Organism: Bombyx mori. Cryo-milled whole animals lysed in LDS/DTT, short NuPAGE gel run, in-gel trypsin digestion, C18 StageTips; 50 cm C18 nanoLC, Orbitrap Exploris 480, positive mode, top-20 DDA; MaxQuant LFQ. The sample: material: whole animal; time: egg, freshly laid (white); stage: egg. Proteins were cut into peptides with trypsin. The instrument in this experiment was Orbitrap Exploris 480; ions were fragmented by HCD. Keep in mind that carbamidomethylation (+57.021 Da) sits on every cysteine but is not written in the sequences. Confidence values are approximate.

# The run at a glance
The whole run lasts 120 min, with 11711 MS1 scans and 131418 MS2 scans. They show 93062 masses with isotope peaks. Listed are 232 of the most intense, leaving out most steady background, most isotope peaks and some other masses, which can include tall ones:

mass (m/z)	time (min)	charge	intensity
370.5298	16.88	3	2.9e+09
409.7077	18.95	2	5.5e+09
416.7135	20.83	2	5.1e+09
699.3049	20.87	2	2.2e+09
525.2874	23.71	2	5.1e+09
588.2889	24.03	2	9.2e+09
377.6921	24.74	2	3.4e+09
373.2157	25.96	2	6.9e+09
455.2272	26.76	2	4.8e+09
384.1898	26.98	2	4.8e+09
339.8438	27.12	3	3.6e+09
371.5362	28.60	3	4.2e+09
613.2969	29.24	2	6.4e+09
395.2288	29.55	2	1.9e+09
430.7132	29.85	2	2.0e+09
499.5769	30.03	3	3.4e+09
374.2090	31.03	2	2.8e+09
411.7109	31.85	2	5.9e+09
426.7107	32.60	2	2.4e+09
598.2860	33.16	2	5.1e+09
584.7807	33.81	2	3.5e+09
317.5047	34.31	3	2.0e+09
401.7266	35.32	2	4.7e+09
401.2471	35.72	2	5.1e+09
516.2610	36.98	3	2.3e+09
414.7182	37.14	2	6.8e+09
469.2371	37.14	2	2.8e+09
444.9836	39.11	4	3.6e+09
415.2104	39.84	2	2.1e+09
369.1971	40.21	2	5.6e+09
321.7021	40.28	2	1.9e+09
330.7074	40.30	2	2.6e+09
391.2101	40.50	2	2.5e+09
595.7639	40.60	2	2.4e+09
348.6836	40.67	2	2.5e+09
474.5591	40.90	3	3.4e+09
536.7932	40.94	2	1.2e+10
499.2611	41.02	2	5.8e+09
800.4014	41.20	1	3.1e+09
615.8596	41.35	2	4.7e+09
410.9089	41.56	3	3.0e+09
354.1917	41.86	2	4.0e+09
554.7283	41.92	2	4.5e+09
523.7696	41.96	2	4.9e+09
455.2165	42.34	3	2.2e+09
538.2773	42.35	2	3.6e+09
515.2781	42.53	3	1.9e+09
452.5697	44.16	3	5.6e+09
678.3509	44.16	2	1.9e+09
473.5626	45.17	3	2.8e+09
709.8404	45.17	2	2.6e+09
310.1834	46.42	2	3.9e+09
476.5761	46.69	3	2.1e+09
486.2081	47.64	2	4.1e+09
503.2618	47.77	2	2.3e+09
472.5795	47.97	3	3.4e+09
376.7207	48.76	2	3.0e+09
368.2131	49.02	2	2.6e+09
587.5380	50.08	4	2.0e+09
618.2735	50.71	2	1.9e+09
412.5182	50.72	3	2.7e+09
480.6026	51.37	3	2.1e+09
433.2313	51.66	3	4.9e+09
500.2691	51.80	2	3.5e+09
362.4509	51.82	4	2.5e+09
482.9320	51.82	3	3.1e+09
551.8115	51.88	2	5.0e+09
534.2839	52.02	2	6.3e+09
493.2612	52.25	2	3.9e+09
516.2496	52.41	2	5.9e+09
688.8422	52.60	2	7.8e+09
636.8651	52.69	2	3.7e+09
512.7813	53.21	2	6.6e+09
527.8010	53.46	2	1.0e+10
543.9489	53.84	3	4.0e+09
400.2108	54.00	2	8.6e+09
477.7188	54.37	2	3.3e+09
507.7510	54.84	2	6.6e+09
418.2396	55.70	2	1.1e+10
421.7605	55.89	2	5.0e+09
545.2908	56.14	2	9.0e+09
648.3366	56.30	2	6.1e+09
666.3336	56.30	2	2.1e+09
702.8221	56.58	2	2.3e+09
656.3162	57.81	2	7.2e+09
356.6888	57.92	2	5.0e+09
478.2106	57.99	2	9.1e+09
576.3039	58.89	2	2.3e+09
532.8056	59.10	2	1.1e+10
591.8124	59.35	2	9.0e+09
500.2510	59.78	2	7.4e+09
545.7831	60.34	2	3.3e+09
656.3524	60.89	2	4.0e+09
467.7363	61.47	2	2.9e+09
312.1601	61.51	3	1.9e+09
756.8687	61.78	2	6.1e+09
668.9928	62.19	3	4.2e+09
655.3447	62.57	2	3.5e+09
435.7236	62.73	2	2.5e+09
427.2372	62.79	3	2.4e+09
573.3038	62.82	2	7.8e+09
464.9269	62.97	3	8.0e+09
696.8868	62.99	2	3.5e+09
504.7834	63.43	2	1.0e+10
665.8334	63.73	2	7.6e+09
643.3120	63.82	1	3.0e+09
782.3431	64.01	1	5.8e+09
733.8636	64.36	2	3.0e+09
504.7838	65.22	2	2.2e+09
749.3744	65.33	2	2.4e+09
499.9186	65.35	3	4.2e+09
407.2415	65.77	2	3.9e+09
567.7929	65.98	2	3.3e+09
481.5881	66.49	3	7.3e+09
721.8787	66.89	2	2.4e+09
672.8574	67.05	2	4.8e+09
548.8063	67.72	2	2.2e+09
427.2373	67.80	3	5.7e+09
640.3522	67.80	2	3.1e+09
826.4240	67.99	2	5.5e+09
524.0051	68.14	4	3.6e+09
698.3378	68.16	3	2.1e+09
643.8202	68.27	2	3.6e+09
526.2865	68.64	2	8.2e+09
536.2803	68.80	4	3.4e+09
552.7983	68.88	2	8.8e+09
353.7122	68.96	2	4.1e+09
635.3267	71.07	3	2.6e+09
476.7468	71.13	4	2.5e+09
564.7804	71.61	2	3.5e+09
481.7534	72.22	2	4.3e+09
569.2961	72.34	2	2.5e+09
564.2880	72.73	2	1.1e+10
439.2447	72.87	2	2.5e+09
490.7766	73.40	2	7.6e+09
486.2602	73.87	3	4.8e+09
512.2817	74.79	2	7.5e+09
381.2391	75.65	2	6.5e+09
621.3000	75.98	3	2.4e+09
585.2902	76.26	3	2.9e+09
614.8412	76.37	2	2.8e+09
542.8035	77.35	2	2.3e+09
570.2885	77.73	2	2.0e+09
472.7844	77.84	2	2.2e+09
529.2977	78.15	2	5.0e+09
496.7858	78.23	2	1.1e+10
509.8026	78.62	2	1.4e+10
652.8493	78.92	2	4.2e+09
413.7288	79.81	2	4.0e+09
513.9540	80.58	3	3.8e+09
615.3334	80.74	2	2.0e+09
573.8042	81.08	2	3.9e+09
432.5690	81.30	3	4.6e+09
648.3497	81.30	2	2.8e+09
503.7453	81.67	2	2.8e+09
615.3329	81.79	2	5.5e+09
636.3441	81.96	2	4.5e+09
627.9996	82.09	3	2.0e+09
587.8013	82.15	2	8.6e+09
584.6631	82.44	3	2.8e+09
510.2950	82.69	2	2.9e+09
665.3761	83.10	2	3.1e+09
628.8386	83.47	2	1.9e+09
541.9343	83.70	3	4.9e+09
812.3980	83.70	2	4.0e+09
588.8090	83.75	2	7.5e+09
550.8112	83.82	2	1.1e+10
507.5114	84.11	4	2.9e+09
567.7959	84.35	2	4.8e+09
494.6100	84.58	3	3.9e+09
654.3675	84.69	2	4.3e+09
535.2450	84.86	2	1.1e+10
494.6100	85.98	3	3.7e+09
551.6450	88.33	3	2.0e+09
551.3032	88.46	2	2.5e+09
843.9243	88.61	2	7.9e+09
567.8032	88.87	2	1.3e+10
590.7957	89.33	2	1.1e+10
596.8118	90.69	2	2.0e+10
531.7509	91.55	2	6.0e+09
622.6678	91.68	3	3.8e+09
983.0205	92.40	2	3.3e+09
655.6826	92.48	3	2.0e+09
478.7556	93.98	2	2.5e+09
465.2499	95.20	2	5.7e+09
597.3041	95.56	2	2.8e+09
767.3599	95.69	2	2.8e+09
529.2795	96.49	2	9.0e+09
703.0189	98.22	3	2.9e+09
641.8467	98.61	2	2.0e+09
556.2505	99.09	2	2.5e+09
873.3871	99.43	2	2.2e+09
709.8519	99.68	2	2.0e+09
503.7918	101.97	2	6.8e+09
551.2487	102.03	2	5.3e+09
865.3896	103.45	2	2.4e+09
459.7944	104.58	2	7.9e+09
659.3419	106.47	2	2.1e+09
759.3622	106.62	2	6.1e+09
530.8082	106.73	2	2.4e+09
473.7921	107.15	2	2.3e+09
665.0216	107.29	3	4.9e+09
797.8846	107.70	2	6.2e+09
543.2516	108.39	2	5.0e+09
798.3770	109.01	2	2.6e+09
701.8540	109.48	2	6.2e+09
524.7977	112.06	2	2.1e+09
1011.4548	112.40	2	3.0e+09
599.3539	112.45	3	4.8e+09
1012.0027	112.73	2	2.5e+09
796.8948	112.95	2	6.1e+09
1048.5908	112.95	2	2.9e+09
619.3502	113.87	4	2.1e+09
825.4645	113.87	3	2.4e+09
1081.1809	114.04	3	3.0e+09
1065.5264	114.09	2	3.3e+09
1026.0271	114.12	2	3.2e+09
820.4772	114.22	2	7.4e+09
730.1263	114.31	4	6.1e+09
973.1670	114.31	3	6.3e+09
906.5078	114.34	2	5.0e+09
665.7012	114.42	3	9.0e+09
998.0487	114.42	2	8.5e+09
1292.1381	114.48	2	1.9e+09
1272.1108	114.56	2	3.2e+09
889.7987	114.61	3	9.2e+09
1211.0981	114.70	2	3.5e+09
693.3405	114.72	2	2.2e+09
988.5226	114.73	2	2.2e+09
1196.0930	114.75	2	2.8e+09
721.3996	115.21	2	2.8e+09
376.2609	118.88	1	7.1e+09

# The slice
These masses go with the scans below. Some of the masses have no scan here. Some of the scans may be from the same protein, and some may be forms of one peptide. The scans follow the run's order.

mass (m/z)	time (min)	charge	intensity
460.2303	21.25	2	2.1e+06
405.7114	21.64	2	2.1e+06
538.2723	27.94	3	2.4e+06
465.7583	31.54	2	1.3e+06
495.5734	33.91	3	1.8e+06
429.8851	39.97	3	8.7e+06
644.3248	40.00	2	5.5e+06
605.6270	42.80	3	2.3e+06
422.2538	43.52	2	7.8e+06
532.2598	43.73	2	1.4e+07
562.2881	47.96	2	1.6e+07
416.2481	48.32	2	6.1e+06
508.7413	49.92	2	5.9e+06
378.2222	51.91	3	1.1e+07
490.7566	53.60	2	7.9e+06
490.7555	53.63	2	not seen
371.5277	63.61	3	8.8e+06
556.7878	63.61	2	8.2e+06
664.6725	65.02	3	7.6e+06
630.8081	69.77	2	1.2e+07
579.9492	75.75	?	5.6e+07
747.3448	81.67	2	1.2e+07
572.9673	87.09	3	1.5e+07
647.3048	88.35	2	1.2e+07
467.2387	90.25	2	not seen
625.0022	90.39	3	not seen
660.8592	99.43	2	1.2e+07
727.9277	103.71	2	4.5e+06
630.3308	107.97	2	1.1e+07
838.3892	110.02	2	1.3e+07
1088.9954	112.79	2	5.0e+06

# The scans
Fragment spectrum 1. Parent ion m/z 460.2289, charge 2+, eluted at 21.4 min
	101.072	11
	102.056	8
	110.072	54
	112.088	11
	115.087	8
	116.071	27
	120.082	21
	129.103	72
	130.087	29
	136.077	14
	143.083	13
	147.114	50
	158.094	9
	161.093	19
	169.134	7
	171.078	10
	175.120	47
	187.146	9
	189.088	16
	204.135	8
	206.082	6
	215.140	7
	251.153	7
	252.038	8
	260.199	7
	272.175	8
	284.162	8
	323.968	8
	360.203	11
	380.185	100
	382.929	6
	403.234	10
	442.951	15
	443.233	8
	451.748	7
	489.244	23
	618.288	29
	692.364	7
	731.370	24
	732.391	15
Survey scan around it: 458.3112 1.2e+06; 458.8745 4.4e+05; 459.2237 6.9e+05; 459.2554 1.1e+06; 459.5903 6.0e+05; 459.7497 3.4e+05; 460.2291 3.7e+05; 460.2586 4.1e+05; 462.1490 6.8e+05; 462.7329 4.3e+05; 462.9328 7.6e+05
Ranked matches:
* STLEEGQR (99%)
From: Succinate dehydrogenase [ubiquinone] flavoprotein subunit, mitochondrial (101735811, A0A8R1WKJ3)
Peak annotations: imm Q (101.072), imm E (102.056), imm R-NH3 (112.088), y1-NH3+ (158.094), a2+ (161.093), b2-H2O+ (171.078), y1+ (175.120), b2+ (189.088), b3-H2O+ (284.162), y3+ (360.203), y4+ (489.244), y5+ (618.288), y6+ (731.370)

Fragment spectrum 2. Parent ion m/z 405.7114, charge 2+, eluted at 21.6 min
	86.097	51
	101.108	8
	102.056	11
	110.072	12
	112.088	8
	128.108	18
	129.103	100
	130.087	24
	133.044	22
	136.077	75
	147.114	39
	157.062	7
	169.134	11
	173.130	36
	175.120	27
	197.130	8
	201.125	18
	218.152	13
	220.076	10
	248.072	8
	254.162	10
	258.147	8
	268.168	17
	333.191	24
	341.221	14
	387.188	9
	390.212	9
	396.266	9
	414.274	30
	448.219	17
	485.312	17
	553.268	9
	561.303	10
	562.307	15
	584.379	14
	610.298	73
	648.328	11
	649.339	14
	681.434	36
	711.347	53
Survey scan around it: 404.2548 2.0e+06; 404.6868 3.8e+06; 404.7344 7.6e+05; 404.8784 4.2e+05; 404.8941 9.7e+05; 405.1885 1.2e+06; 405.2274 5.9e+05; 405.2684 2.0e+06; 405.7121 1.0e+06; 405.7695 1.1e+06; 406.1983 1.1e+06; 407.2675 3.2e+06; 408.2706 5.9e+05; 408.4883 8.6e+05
Ranked matches:
* VTGYNTR (98%)
From: Serine/threonine-protein phosphatase 2A 55 kDa regulatory subunit B (A0A8R2HT93)
Peak annotations: imm R-NH3 (112.088), imm Y (136.077), a2+ (173.130), y1+ (175.120), b2+ (201.125), b3+ (258.147), y3+ (390.212), y5+ (610.298), y6+ (711.347)
Further peaks fit a co-eluting peptide: KPVAPVAK (2+), giving y1+ (147.114), y2+ (218.152), b4+ (396.266), y4+ (414.274), y5+ (485.312), y6+ (584.379), y7+ (681.434)

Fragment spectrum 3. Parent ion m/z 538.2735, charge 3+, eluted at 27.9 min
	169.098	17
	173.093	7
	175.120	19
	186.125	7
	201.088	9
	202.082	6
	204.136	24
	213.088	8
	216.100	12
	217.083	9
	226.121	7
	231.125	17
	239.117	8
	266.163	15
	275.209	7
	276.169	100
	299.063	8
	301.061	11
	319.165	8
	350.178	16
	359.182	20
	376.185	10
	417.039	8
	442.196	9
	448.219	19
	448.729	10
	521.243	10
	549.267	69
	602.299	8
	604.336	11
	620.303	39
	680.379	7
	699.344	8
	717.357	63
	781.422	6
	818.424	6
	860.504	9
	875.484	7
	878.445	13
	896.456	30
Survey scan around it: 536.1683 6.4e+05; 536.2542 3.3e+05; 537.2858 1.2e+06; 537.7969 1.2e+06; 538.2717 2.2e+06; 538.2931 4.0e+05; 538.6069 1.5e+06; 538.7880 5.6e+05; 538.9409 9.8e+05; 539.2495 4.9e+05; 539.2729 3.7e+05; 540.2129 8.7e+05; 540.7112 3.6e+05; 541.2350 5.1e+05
Ranked matches:
* KHTLAETDPATGDTR (99%)
From: Succinate dehydrogenase [ubiquinone] flavoprotein subunit, mitochondrial (101735811, A0A8R1WKJ3)
Peak annotations: internal-PA (169.098), internal-AT (173.093), y1+ (175.120), internal-AE (201.088), internal-DP (213.088), y4-NH3++ (216.100), internal-TD (217.083), internal-HT (239.117), b2+ (266.163), y2+ (276.169), y7-H2O++ (350.178), y7++ (359.182), internal-PATGD (442.196), y4+ (448.219), b8++ (448.729), y5+ (549.267), y6-H2O+ (602.299), y6+ (620.303), b6+ (680.379), y7-H2O+ (699.344), y7+ (717.357), b7+ (781.422), b8-H2O+ (878.445), b8+ (896.456)

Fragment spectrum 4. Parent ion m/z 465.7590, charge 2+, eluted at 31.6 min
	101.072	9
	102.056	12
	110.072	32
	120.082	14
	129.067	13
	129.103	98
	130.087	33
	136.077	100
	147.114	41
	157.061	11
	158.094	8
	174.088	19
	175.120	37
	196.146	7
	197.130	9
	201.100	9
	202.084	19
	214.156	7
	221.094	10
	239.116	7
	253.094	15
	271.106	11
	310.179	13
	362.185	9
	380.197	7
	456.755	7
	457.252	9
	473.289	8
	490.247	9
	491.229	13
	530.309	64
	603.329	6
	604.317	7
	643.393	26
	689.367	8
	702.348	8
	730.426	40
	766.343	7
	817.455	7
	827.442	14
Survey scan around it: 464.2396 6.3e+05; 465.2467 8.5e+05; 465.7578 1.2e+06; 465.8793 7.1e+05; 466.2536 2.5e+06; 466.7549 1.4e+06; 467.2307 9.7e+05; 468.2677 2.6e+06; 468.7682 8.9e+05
Ranked matches:
* QIHEIYK (90%)
From: Succinate dehydrogenase [ubiquinone] flavoprotein subunit, mitochondrial (101735811, A0A8R1WKJ3)
Peak annotations: a1+ (101.072), imm E (102.056), imm H (110.072), y1-H2O+ (129.103), y1-NH3+ (130.087), imm Y (136.077), y1+ (147.114), a2+ (214.156), y2+ (310.179), b3-NH3+ (362.185), parent-H2O++ (456.755), b4-H2O+ (490.247), b4-NH3+ (491.229), b5-H2O+ (603.329), b5-NH3+ (604.317), y5+ (689.367)
Further peaks fit a co-eluting peptide: NSSIGQVAR (2+), giving y1+ (175.120), b2+ (202.084), y5+ (530.309), y6+ (643.393), y7+ (730.426), y8+ (817.455)

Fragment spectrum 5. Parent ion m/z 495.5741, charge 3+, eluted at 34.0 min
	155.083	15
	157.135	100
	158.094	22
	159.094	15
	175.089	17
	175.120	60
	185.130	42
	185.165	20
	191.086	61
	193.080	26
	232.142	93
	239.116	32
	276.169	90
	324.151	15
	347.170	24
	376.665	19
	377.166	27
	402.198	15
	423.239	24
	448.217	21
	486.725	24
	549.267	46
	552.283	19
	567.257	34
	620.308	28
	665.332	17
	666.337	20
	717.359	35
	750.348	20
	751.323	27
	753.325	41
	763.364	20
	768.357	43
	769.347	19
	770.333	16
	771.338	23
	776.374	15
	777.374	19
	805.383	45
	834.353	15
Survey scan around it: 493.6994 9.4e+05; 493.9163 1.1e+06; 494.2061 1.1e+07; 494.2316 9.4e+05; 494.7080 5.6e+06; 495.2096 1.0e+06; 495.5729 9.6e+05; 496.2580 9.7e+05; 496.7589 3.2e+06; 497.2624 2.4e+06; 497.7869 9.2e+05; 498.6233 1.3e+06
Against scan 3, this peptide measures about 128.10 Da lighter. The peaks in common include that scan's y1+, y2+, y4+, y5+, y6+ and y7+. Moved by the same mass: scan 3's b6+ to 552.283 (b5+ here), b8+ to 768.357 (b7+ here).
Ranked matches:
* HTLAETDPATGDTR (99%)
From: Succinate dehydrogenase [ubiquinone] flavoprotein subunit, mitochondrial (101735811, A0A8R1WKJ3)
Peak annotations: y1-NH3+ (158.094), y1+ (175.120), b2+ (239.116), y2+ (276.169), b4+ (423.239), y4+ (448.217), y5+ (549.267), b5+ (552.283), y11++ (567.257), y6+ (620.308), y7+ (717.359), b7-H2O+ (750.348), b7+ (768.357)

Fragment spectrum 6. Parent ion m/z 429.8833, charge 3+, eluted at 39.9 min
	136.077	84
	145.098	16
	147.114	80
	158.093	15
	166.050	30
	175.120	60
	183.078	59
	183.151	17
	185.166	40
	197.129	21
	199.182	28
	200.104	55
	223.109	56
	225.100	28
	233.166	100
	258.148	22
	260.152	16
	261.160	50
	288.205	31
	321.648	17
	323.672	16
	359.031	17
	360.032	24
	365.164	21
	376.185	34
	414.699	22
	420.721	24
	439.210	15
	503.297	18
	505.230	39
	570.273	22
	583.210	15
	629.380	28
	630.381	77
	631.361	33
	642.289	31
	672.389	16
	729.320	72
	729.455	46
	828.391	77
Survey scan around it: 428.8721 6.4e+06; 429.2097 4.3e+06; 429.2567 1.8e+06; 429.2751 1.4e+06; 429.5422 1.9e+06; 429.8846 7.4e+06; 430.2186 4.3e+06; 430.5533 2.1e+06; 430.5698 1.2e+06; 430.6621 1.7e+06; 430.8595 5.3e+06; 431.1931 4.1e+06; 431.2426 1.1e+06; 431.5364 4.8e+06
Ranked matches:
* AQFIVSHEGGDK (99%)
From: Lipocalin/cytosolic fatty-acid binding domain-containing protein (A0A8R2R486)
Peak annotations: y1+ (147.114), b2-NH3+ (183.078), b2+ (200.104), y6++ (321.648), y7++ (365.164), y4+ (376.185), y8++ (414.699), y5+ (505.230), y6+ (642.289), y7+ (729.320), y8+ (828.391)

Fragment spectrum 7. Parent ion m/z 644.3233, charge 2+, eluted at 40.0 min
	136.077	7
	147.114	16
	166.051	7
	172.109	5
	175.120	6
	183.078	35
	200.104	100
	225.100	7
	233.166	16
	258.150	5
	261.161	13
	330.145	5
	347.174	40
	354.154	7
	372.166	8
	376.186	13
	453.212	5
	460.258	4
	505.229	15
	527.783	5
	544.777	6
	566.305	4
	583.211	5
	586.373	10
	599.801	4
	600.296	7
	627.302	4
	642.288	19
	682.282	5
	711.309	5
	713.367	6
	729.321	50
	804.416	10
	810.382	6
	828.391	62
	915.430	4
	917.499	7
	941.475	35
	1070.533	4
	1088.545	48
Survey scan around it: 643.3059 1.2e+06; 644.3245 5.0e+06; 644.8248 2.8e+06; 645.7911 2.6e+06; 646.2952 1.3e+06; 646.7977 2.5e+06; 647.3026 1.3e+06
The same neutral mass as scan 6, in a different charge state and at about the same time. The peaks in common include that scan's b2+, y1+, y4+, y5+, y6+, y7+ and y8+.
Ranked matches:
* AQFIVSHEGGDK (99%)
From: Lipocalin/cytosolic fatty-acid binding domain-containing protein (A0A8R2R486)
Peak annotations: y1+ (147.114), a2+ (172.109), b2-NH3+ (183.078), b2+ (200.104), internal-SH (225.100), internal-FI-CO (233.166), internal-FI (261.161), b3-NH3+ (330.145), b3+ (347.174), y4+ (376.186), internal-VSHE (453.212), b4+ (460.258), y5+ (505.229), y10++ (544.777), y11-H2O++ (599.801), y11-NH3++ (600.296), y6+ (642.288), y7-H2O+ (711.309), y7+ (729.321), y8-H2O+ (810.382), y8+ (828.391), y9+ (941.475), y10-H2O+ (1070.533), y10+ (1088.545)

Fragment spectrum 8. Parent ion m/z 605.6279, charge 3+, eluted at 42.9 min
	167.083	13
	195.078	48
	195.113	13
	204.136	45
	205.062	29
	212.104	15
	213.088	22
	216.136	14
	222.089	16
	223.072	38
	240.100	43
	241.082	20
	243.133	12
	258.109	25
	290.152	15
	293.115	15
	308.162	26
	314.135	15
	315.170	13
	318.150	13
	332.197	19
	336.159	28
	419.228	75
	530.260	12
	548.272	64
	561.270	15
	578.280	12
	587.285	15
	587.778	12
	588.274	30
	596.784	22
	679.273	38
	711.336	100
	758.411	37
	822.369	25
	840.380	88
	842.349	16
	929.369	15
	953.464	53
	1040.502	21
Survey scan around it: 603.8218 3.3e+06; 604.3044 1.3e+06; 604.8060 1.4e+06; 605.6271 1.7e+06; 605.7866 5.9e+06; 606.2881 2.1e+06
Ranked matches:
* RDEYDYSKPLEGQSK (90%)
From: Succinate dehydrogenase [ubiquinone] flavoprotein subunit, mitochondrial (101735811, A0A8R1WKJ3)
Peak annotations: y2-H2O+ (216.136), y4+ (419.228), y5-H2O+ (530.260), y5+ (548.272), b5+ (679.273), y7+ (758.411), b7+ (929.369)

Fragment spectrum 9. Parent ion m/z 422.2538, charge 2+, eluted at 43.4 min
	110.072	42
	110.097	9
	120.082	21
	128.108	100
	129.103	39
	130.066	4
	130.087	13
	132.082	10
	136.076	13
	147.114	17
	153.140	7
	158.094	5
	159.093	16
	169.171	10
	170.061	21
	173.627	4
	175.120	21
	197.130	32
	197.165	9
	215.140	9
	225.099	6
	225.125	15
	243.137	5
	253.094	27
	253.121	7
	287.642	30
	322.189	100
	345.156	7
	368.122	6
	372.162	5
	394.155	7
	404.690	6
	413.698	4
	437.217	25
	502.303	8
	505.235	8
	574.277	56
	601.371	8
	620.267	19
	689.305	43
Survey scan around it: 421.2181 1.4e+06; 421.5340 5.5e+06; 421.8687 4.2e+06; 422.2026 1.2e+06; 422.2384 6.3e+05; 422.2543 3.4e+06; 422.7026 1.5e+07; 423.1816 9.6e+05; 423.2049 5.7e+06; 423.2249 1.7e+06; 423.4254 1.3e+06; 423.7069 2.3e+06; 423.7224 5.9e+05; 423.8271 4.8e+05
Ranked matches:
* EIVNQLK (65%)
* none of these (35%)
From: Translocon-associated protein subunit alpha (778461, Q2F5L0), if the peptide is right
Peak annotations: y1-H2O+ (129.103), y1-NH3+ (130.087), y1+ (147.114), a2+ (215.140), b2-H2O+ (225.125), b2+ (243.137), y4+ (502.303), y5+ (601.371)

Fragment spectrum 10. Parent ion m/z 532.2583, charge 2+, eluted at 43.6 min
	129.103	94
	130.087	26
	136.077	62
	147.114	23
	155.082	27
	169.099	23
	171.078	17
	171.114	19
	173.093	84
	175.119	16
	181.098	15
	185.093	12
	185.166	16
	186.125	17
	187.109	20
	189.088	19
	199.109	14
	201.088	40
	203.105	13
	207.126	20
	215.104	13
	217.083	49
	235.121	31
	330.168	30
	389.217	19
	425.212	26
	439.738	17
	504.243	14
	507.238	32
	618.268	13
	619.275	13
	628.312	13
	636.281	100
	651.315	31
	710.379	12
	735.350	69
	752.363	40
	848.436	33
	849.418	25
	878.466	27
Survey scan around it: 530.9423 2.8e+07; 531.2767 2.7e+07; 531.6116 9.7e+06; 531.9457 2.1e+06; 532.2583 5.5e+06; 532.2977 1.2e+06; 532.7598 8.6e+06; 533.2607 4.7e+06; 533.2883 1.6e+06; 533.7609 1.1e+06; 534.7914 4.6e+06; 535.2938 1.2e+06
Ranked matches:
* VDPTFDAGNK (99%)
From: Lipocalin/cytosolic fatty-acid binding domain-containing protein (A0A8R2R486)
Peak annotations: y1-H2O+ (129.103), y1-NH3+ (130.087), y1+ (147.114), a2+ (187.109), b2+ (215.104), y4+ (389.217), y8++ (425.212), y5+ (504.243), y6+ (651.315), y7+ (752.363), y8+ (849.418)
Further peaks fit a co-eluting peptide: TDLVETACR (2+), giving y1+ (175.119), b2+ (217.083), b3+ (330.168), y4+ (507.238), y5+ (636.281), y6+ (735.350), y7+ (848.436)

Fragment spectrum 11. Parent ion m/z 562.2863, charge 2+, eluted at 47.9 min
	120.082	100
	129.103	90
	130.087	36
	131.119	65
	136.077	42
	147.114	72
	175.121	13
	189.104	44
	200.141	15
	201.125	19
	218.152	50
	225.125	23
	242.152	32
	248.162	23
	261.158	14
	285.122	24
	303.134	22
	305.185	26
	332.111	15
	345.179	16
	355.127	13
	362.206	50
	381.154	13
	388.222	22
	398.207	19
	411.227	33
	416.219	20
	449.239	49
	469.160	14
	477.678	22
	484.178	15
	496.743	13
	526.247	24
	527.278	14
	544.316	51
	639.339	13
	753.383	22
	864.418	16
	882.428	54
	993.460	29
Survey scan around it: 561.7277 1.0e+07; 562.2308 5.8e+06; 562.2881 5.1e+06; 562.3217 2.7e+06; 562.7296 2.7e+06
Ranked matches:
* LQENLDYTK (99%)
From: Lipocalin/cytosolic fatty-acid binding domain-containing protein (A0A8R2R486)
Peak annotations: y1-H2O+ (129.103), y1-NH3+ (130.087), imm Y (136.077), y1+ (147.114), b2-NH3+ (225.125), b2+ (242.152), y2+ (248.162), y3+ (411.227), y8-H2O++ (496.743), y5+ (639.339), y6+ (753.383), y7-H2O+ (864.418), y7+ (882.428), y8-NH3+ (993.460)

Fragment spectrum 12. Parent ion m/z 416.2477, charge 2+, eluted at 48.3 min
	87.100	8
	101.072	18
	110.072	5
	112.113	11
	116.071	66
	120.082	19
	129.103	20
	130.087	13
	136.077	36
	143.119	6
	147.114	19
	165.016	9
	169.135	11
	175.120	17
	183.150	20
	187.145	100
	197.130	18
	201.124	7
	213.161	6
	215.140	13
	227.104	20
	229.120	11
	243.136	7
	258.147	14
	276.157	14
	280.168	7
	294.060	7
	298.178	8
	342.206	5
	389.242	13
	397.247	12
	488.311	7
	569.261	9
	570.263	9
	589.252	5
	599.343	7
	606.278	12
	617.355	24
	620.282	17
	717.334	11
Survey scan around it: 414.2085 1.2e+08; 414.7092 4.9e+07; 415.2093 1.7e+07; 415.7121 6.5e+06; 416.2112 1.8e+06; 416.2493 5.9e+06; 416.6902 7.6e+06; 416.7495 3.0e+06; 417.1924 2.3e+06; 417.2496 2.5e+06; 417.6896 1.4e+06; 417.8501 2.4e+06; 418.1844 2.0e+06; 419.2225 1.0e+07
Ranked matches:
* TIEVIEK (99%)
From: Prefoldin subunit 3 (732997, Q1HPR2)
Peak annotations: y1-H2O+ (129.103), y1-NH3+ (130.087), y1+ (147.114), a2+ (187.145), b2-H2O+ (197.130), b2+ (215.140), y2-H2O+ (258.147), y2+ (276.157), internal-IEV (342.206), y3+ (389.242), y4+ (488.311), y5-H2O+ (599.343), y5+ (617.355)

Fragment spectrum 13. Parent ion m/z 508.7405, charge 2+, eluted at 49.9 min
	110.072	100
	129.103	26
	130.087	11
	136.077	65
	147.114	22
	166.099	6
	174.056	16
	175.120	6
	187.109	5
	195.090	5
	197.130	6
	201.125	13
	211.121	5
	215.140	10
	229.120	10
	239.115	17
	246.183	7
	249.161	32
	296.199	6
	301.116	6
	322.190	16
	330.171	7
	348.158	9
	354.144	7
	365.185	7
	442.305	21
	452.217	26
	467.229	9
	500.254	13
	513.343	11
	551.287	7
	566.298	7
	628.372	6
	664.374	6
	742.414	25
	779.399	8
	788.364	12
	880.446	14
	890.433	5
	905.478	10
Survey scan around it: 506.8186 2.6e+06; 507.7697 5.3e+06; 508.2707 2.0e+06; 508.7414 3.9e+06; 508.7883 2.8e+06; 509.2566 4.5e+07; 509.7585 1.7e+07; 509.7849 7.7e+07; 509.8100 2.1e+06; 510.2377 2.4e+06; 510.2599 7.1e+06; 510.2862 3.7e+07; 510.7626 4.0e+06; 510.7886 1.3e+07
Ranked matches:
* VETYSDFR (99%)
From: tyrosinase (pro-PO1, Q9GU89)
Peak annotations: imm Y (136.077), y1+ (175.120), a2+ (201.125), b2+ (229.120), y2+ (322.190), b3+ (330.171), y6+ (788.364)

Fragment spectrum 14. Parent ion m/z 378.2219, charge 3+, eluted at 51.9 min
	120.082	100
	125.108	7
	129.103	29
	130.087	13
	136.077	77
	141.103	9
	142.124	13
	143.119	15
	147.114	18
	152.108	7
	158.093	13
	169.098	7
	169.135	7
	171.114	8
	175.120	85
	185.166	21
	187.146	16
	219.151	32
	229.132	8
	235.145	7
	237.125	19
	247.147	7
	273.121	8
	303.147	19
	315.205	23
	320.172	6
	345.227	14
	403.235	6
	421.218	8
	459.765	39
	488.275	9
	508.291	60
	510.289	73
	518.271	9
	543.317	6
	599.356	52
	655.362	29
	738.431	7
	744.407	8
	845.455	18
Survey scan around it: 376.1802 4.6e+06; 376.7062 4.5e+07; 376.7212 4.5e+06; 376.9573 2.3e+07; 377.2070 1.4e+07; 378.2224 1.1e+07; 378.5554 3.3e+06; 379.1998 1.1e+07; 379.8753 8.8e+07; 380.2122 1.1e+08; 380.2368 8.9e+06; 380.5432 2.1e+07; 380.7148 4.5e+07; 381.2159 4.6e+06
Ranked matches:
* LTYRPVIDR (99%)
From: Succinate dehydrogenase [ubiquinone] flavoprotein subunit, mitochondrial (101735811, A0A8R1WKJ3)
Peak annotations: imm Y (136.077), y1-NH3+ (158.093), y1+ (175.120), a2+ (187.146), y2-NH3+ (273.121), internal-YR (320.172), y3+ (403.235), y7++ (459.765), y8++ (510.289), y5+ (599.356), y6-NH3+ (738.431)

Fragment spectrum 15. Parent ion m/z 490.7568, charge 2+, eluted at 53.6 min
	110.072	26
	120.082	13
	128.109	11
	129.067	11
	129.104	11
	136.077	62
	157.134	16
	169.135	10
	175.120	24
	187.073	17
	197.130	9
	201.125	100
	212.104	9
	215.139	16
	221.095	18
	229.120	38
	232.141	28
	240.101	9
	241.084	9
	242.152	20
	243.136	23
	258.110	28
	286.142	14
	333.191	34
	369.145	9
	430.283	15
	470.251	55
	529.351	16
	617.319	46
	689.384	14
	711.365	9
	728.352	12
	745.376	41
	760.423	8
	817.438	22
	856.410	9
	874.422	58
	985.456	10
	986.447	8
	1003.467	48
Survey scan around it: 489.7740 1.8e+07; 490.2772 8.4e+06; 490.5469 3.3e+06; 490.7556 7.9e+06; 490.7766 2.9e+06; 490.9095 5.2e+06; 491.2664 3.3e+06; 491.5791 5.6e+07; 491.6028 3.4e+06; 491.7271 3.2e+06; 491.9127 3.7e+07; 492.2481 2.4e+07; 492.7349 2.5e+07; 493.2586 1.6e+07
Ranked matches:
* YGACVAALR (99%)
From: Zinc transporter 2-like (A0A8R2AIB9)
Peak annotations: imm Y (136.077), y1+ (175.120), b2+ (221.095), y4+ (430.283), y5+ (529.351), y6+ (689.384), y7+ (760.423), y8+ (817.438)
Further peaks fit a co-eluting peptide: VEGALEEQFHTGR (3+), giving b2+ (229.120), y2+ (232.141), b3+ (286.142), y3+ (333.191), y4+ (470.251), y5+ (617.319), b7+ (728.352), b8+ (856.410), y7+ (874.422), y8+ (1003.467)

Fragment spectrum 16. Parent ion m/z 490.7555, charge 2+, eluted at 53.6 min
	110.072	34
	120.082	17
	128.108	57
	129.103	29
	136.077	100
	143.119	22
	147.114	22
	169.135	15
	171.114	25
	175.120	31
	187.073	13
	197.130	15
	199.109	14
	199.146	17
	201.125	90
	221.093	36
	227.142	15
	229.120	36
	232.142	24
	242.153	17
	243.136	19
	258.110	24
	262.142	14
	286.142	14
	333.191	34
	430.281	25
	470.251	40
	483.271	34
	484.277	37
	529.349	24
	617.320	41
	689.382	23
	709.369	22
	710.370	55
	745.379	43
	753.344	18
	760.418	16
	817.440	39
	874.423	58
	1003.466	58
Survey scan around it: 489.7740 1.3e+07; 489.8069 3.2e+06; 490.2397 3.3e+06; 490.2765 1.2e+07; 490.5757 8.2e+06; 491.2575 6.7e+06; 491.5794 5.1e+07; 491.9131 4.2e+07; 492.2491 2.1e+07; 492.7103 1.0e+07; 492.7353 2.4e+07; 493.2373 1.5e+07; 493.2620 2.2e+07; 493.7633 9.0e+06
The same precursor as scan 15 and at about the same time. Recurring here: that scan's b2+, y1+, y4+, y5+, y6+, y7+ and y8+.
Ranked matches:
* YGACVAALR (99%)
From: Zinc transporter 2-like (A0A8R2AIB9)
Peak annotations: imm Y (136.077), y1+ (175.120), b2+ (221.093), internal-VAA (242.153), y4+ (430.281), y5+ (529.349), y6+ (689.382), y7+ (760.418), y8+ (817.440)
Further peaks fit a co-eluting peptide: VEGALEEQFHTGR (3+), giving b2+ (229.120), y2+ (232.142), b3+ (286.142), y3+ (333.191), y4+ (470.251), y5+ (617.320), y6+ (745.379), y7+ (874.423), y8+ (1003.466)

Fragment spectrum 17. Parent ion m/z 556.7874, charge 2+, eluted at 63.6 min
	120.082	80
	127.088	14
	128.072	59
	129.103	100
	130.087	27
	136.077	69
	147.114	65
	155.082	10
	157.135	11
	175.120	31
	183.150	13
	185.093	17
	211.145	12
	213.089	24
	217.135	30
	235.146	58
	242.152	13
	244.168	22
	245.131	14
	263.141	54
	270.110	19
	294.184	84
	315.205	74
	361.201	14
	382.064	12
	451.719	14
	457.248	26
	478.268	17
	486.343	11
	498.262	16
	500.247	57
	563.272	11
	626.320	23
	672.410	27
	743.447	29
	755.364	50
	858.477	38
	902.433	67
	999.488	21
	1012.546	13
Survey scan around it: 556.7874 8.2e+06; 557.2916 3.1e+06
Ranked matches:
* LPFEQHWR (99%)
From: Succinate dehydrogenase [ubiquinone] flavoprotein subunit, mitochondrial (101735811, A0A8R1WKJ3)
Peak annotations: imm F (120.082), y1+ (175.120), a2+ (183.150), b2+ (211.145), y2+ (361.201), y6++ (451.719), y3+ (498.262), y7++ (500.247), y4+ (626.320), y5+ (755.364), y6+ (902.433), y7+ (999.488)

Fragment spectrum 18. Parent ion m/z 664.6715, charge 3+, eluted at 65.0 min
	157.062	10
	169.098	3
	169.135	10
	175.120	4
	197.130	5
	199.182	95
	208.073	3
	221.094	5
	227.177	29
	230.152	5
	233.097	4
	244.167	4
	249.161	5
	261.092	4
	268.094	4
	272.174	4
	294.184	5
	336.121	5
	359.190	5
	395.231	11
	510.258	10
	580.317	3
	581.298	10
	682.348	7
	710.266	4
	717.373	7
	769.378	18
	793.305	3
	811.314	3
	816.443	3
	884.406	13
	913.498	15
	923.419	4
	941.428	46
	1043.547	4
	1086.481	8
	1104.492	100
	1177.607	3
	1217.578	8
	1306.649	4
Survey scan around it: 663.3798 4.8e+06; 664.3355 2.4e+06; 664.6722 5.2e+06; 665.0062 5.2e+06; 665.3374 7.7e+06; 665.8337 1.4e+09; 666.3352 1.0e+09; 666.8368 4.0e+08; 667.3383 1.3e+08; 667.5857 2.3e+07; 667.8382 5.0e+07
Ranked matches:
* METKPVETYPVHEYLR (90%)
From: Serine/threonine-protein phosphatase 2A 55 kDa regulatory subunit B (A0A8R2HT93)
Peak annotations: y1+ (175.120), a2+ (233.097), b2+ (261.092), y5++ (359.190), y4+ (580.317), y5+ (717.373), y6+ (816.443), y7+ (913.498), y9+ (1177.607), y10+ (1306.649)

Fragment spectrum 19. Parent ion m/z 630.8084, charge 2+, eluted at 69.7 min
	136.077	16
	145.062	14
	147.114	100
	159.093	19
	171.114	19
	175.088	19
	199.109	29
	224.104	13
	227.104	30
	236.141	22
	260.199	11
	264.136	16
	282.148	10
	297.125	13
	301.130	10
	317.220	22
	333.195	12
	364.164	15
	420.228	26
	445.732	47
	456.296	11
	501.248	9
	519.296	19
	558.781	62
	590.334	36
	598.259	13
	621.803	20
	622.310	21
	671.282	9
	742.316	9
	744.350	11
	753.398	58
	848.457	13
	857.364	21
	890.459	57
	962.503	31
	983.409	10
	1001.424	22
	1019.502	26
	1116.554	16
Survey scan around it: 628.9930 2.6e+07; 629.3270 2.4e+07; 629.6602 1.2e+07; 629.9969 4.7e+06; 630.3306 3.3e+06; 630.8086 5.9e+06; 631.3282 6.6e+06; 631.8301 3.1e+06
Ranked matches: unassigned

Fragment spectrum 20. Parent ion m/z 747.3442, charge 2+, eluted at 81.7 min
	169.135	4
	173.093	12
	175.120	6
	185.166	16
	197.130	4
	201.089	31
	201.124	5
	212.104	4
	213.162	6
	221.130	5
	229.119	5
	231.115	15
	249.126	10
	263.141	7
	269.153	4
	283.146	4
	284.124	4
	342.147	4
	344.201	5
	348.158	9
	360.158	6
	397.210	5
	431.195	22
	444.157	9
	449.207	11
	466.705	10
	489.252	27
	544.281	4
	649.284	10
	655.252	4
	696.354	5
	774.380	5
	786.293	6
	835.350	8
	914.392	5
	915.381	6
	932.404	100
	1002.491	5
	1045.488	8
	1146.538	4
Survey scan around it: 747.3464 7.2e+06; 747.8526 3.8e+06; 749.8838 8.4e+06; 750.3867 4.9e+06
Ranked matches:
* AEFTLPGECPNMK (99%)
From: Lipocalin/cytosolic fatty-acid binding domain-containing protein (A0A8R2R486)
Peak annotations: a2+ (173.093), b2+ (201.089), internal-PN (212.104), internal-FT-CO (221.130), internal-FT-H2O (231.115), internal-FT (249.126), internal-PGE (284.124), b3+ (348.158), internal-LPGE (397.210), b4-H2O+ (431.195), internal-PGEC (444.157), b4+ (449.207), y8++ (466.705), y4+ (489.252), b5-H2O+ (544.281), y5+ (649.284), internal-PGECPN (655.252), y7+ (835.350), y8-H2O+ (914.392), y8-NH3+ (915.381), y8+ (932.404), y9+ (1045.488), y10+ (1146.538)

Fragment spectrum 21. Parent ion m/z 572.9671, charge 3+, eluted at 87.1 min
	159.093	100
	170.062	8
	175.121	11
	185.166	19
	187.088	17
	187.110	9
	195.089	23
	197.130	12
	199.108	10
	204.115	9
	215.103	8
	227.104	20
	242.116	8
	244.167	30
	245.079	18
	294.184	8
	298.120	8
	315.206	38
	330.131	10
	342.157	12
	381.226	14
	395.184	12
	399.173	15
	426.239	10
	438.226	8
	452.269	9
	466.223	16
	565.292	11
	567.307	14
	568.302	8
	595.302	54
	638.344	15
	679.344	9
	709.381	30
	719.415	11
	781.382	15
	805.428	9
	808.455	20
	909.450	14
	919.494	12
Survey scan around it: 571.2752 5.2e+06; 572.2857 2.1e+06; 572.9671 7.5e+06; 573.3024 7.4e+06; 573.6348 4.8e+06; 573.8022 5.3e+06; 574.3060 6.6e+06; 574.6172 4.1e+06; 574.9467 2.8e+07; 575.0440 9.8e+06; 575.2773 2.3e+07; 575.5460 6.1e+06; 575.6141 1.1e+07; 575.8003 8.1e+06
Ranked matches:
* GHFGPVWQVAWAHPK (99%)
From: Protein SEC13 homolog (101741617, A0A8R2ANM5)
Peak annotations: imm W (159.093), b2+ (195.089), internal-PV (197.130), y2+ (244.167), b3+ (342.157), y3+ (381.226), internal-WAH (395.184), y4+ (452.269), internal-AWAH (466.223), a6+ (567.307), b6+ (595.302), y5+ (638.344), y6+ (709.381), b7+ (781.382), y7+ (808.455), b8+ (909.450), y8-NH3+ (919.494)

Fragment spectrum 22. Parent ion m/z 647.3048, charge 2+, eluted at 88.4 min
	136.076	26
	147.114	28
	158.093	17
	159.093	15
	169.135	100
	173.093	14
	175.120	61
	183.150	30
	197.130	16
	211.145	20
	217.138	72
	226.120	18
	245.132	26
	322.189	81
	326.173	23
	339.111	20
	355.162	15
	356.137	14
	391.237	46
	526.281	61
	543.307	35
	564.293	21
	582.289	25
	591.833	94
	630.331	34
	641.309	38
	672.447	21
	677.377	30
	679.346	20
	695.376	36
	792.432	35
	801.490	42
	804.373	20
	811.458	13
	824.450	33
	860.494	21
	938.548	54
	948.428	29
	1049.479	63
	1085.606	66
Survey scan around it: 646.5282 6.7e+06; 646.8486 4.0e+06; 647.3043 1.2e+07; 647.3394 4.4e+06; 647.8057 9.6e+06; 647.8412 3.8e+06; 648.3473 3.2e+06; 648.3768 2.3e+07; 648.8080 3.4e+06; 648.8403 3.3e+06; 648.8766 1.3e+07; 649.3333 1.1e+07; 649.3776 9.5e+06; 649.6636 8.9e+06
Ranked matches:
* LMTGSYN[+0.9840]GFFR (99%)
From: Serine/threonine-protein phosphatase 2A 55 kDa regulatory subunit B (A0A8R2HT93)
Peak annotations: imm Y (136.076), y1-NH3+ (158.093), y1+ (175.120), a2+ (217.138), b2+ (245.132), y2+ (322.189), y4+ (526.281), y5+ (641.309), y6+ (804.373), y8+ (948.428), y9+ (1049.479)

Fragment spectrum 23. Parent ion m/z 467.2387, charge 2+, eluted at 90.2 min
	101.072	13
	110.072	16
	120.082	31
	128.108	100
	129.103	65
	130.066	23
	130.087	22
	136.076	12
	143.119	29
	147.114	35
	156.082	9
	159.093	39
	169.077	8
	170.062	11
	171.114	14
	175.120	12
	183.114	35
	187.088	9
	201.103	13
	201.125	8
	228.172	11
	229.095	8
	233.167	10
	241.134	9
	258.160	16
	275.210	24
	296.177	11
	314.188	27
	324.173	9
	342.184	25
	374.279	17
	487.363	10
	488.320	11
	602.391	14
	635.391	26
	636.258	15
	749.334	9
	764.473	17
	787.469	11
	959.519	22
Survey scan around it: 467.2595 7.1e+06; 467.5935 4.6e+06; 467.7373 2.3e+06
Ranked matches: no reliable match

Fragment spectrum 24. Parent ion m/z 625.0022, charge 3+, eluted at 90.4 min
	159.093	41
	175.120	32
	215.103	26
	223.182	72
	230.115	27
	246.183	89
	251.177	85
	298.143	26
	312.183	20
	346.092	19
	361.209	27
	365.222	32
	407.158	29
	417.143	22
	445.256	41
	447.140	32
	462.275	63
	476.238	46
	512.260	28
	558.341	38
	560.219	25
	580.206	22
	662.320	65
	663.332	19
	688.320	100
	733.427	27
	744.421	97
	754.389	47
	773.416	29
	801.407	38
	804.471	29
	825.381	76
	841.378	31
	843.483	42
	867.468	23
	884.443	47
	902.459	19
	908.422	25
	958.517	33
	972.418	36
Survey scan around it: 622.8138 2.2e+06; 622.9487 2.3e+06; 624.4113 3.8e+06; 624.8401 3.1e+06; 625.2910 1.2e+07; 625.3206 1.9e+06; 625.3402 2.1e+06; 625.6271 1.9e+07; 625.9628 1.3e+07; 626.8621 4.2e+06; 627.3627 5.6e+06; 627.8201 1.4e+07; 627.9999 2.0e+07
Ranked matches:
* KVETALSNYLELAEHR (90%)
From: Lipocalin/cytosolic fatty-acid binding domain-containing protein (A0A8R2R486)
Peak annotations: y1+ (175.120), y2+ (312.183), y4+ (512.260), y6+ (754.389), y7+ (867.468)
Further peaks fit a co-eluting peptide: KITDDDLTM[+15.9949]YWDDVK (3+), giving y2+ (246.183), y3+ (361.209), y4+ (476.238), y5+ (662.320), b6+ (688.320), b7+ (801.407), y6+ (825.381), y7+ (972.418)

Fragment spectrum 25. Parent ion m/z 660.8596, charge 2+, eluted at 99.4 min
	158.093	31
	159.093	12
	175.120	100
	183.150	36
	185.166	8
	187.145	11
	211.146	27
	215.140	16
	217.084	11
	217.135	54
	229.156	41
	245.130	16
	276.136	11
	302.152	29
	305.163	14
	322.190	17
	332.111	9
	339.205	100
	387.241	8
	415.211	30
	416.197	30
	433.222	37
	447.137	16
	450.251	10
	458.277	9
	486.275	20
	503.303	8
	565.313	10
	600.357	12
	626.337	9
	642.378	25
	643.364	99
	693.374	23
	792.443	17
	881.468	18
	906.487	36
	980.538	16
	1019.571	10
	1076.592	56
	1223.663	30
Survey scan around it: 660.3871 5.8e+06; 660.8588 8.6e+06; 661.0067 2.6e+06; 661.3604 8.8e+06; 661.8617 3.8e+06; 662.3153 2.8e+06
Ranked matches:
* PFGLNVQLNYR (99%)
From: Translocon-associated protein subunit alpha (778461, Q2F5L0)
Peak annotations: y1-NH3+ (158.093), y1+ (175.120), a2+ (217.135), b2+ (245.130), b3+ (302.152), y4+ (565.313), y5+ (693.374), y6+ (792.443), y7+ (906.487), y8+ (1019.571), y9+ (1076.592), y10+ (1223.663)

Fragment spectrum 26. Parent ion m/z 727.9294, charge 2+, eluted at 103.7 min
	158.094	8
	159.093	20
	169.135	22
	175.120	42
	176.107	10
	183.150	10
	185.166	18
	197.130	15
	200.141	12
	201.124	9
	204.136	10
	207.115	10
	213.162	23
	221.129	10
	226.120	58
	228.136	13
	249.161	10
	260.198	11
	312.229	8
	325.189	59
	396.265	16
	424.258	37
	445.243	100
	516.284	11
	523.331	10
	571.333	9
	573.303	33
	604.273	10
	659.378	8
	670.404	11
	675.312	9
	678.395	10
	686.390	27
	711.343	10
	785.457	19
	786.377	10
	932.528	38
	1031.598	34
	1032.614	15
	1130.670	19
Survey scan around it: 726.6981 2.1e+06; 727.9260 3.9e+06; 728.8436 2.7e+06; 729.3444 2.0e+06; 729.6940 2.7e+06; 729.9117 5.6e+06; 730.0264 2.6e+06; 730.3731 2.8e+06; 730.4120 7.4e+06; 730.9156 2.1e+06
Ranked matches:
* VPQVVFVLGAPGSGK (99%)
From: UMP-CMP kinase (732890, Q1HQ94)
Peak annotations: a2+ (169.135), internal-VL-CO (185.166), b2+ (197.130), internal-QV-CO (200.141), y2+ (204.136), internal-VL (213.162), internal-PQ (226.120), internal-QV (228.136), b3+ (325.189), a4+ (396.265), b4+ (424.258), y5+ (445.243), y6+ (516.284), b5+ (523.331), internal-PQVVF (571.333), y7+ (573.303), b6+ (670.404), y14++ (678.395), y8+ (686.390), y9+ (785.457), y10+ (932.528), y11+ (1031.598), y12+ (1130.670)

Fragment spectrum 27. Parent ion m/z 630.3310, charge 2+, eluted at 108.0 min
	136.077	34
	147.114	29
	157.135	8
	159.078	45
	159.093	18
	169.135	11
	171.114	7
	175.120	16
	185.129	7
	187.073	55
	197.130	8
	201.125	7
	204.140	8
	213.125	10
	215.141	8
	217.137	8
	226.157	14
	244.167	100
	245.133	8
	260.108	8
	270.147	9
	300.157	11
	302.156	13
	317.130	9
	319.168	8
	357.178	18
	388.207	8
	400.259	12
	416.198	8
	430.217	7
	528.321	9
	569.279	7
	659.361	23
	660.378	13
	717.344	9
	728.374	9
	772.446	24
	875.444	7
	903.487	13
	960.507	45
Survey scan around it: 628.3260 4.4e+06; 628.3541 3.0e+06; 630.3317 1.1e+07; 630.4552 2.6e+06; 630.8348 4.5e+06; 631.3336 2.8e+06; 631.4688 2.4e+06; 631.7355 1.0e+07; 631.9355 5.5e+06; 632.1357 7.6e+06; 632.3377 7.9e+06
Ranked matches:
* DALGMLMQGVPK (99%)
From: Zinc transporter 2-like (A0A8R2AIB9)
Peak annotations: y1+ (147.114), internal-AL-CO (157.135), a2+ (159.078), internal-VP-CO (169.135), internal-LG (171.114), internal-AL (185.129), b2+ (187.073), internal-VP (197.130), internal-ML-CO (217.137), y2-H2O+ (226.157), y2+ (244.167), internal-ML (245.133), internal-MQ (260.108), b3+ (300.157), internal-LGM (302.156), internal-MQG (317.130), b4+ (357.178), y4+ (400.259), internal-MQGV (416.198), internal-LMQG (430.217), y5+ (528.321), y6+ (659.361), y7+ (772.446), y8+ (903.487), y9+ (960.507)

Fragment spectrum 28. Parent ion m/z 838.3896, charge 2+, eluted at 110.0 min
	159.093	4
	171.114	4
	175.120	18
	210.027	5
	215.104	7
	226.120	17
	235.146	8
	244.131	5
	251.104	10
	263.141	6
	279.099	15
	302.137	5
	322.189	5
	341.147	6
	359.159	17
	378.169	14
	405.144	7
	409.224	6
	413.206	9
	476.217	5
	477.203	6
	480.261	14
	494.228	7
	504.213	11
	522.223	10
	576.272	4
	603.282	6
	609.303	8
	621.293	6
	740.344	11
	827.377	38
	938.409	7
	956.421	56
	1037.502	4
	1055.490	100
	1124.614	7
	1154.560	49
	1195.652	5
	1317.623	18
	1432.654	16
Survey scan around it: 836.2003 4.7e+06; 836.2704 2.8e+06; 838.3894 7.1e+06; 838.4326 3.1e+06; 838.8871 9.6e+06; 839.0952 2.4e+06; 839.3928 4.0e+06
Ranked matches:
* GSVDYVVESMEASFR (99%)
From: Translocon-associated protein subunit alpha (778461, Q2F5L0)
Peak annotations: y1+ (175.120), internal-VD (215.104), b3-H2O+ (226.120), internal-YV-CO (235.146), b3+ (244.131), internal-DY-CO (251.104), internal-YV (263.141), internal-DY (279.099), internal-SVD (302.137), y2+ (322.189), b4-H2O+ (341.147), b4+ (359.159), internal-VDY (378.169), y3+ (409.224), y4+ (480.261), a5+ (494.228), b5-H2O+ (504.213), b5+ (522.223), b6-H2O+ (603.282), y5+ (609.303), b6+ (621.293), y6+ (740.344), y7+ (827.377), y8-H2O+ (938.409), y8+ (956.421), y9+ (1055.490), y10+ (1154.560), y11+ (1317.623), y12+ (1432.654)

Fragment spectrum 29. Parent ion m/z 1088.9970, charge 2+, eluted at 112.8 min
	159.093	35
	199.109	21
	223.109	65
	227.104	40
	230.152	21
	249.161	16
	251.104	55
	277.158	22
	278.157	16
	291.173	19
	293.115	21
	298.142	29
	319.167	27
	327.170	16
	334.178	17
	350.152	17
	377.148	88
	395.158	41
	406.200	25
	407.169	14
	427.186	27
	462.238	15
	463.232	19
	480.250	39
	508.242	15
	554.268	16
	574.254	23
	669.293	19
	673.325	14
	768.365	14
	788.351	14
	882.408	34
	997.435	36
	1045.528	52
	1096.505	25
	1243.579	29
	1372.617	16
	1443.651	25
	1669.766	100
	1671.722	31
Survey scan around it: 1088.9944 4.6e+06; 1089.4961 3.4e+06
Ranked matches:
* SYSGIPEAEFVDNVDEFMK (99%)
From: Prefoldin subunit 3 (732997, Q1HPR2)
Peak annotations: internal-PE-CO (199.109), a2+ (223.109), internal-PE (227.104), b2+ (251.104), y2+ (278.157), internal-PEA (298.142), b4-H2O+ (377.148), b4+ (395.158), internal-PEAE (427.186), a5+ (480.250), b5+ (508.242), y4+ (554.268), internal-PEAEF (574.254), y5+ (669.293), internal-PEAEFV (673.325), y6+ (768.365), y7+ (882.408), y8+ (997.435), y9+ (1096.505), y10+ (1243.579), y11+ (1372.617), y12+ (1443.651), y14+ (1669.766)

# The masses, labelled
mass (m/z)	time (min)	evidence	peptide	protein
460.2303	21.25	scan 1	STLEEGQR	Succinate dehydrogenase [ubiquinone] flavoprotein subunit, mitochondrial (A0A8R1WKJ3)
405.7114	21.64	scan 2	VTGYNTR	Serine/threonine-protein phosphatase 2A 55 kDa regulatory subunit B (A0A8R2HT93)
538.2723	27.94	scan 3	KHTLAETDPATGDTR	Succinate dehydrogenase [ubiquinone] flavoprotein subunit, mitochondrial (A0A8R1WKJ3)
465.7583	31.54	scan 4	QIHEIYK	Succinate dehydrogenase [ubiquinone] flavoprotein subunit, mitochondrial (A0A8R1WKJ3)
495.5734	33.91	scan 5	HTLAETDPATGDTR	Succinate dehydrogenase [ubiquinone] flavoprotein subunit, mitochondrial (A0A8R1WKJ3)
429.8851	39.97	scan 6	AQFIVSHEGGDK	Lipocalin/cytosolic fatty-acid binding domain-containing protein (A0A8R2R486)
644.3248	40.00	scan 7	AQFIVSHEGGDK	Lipocalin/cytosolic fatty-acid binding domain-containing protein (A0A8R2R486)
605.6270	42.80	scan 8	RDEYDYSKPLEGQSK	Succinate dehydrogenase [ubiquinone] flavoprotein subunit, mitochondrial (A0A8R1WKJ3)
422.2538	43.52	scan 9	EIVNQLK (uncertain)	Translocon-associated protein subunit alpha (Q2F5L0), if the peptide is right
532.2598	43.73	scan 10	VDPTFDAGNK	Lipocalin/cytosolic fatty-acid binding domain-containing protein (A0A8R2R486)
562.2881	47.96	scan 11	LQENLDYTK	Lipocalin/cytosolic fatty-acid binding domain-containing protein (A0A8R2R486)
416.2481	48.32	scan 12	TIEVIEK	Prefoldin subunit 3 (Q1HPR2)
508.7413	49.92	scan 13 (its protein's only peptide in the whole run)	VETYSDFR	pro-PO1 (rests on one peptide)
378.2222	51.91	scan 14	LTYRPVIDR	Succinate dehydrogenase [ubiquinone] flavoprotein subunit, mitochondrial (A0A8R1WKJ3)
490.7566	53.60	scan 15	YGACVAALR	Zinc transporter 2-like (A0A8R2AIB9)
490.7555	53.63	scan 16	YGACVAALR	Zinc transporter 2-like (A0A8R2AIB9)
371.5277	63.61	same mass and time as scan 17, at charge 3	LPFEQHWR	Succinate dehydrogenase [ubiquinone] flavoprotein subunit, mitochondrial (A0A8R1WKJ3)
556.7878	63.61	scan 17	LPFEQHWR	Succinate dehydrogenase [ubiquinone] flavoprotein subunit, mitochondrial (A0A8R1WKJ3)
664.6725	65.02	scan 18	METKPVETYPVHEYLR	Serine/threonine-protein phosphatase 2A 55 kDa regulatory subunit B (A0A8R2HT93)
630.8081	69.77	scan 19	unknown	-
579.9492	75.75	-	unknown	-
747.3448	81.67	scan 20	AEFTLPGECPNMK	Lipocalin/cytosolic fatty-acid binding domain-containing protein (A0A8R2R486)
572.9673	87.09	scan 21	GHFGPVWQVAWAHPK	Protein SEC13 homolog (A0A8R2ANM5)
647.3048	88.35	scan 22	LMTGSYN[+0.9840]GFFR	Serine/threonine-protein phosphatase 2A 55 kDa regulatory subunit B (A0A8R2HT93)
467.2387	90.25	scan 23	unknown	-
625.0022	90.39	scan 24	KVETALSNYLELAEHR	Lipocalin/cytosolic fatty-acid binding domain-containing protein (A0A8R2R486)
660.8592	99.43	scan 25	PFGLNVQLNYR	Translocon-associated protein subunit alpha (Q2F5L0)
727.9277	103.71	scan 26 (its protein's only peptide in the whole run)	VPQVVFVLGAPGSGK	UMP-CMP kinase (Q1HQ94) (rests on one peptide)
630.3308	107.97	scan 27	DALGMLMQGVPK	Zinc transporter 2-like (A0A8R2AIB9)
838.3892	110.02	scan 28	GSVDYVVESMEASFR	Translocon-associated protein subunit alpha (Q2F5L0)
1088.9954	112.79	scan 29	SYSGIPEAEFVDNVDEFMK	Prefoldin subunit 3 (Q1HPR2)

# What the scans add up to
- Scans 1, 3, 4, 5, 8, 14 and 17: 7 peptides of Succinate dehydrogenase [ubiquinone] flavoprotein subunit, mitochondrial (101735811, A0A8R1WKJ3). These scans cover residues 521-535 and 592-638 of its 655 residues.
- Scans 2, 18 and 22: 3 peptides of Serine/threonine-protein phosphatase 2A 55 kDa regulatory subunit B (A0A8R2HT93). These scans cover residues 172-178, 356-371 and 398-408 of its 492 residues.
- Scans 6, 7, 10, 11, 20 and 24: 5 peptides of Lipocalin/cytosolic fatty-acid binding domain-containing protein (A0A8R2R486). These scans cover residues 16-37, 93-114 and 167-182 of its 211 residues.
- Scans 12 and 29: 2 peptides of Prefoldin subunit 3 (732997, Q1HPR2). These scans cover residues 13-31 and 77-83 of its 187 residues.
- Scans 15, 16 and 27: 2 peptides of Zinc transporter 2-like (A0A8R2AIB9). These scans cover residues 320-331 and 335-343 of its 422 residues.
- Scans 25 and 28: 2 peptides of Translocon-associated protein subunit alpha (778461, Q2F5L0). These scans cover residues 101-115 and 158-168 of its 279 residues. Scan 9 may belong here too.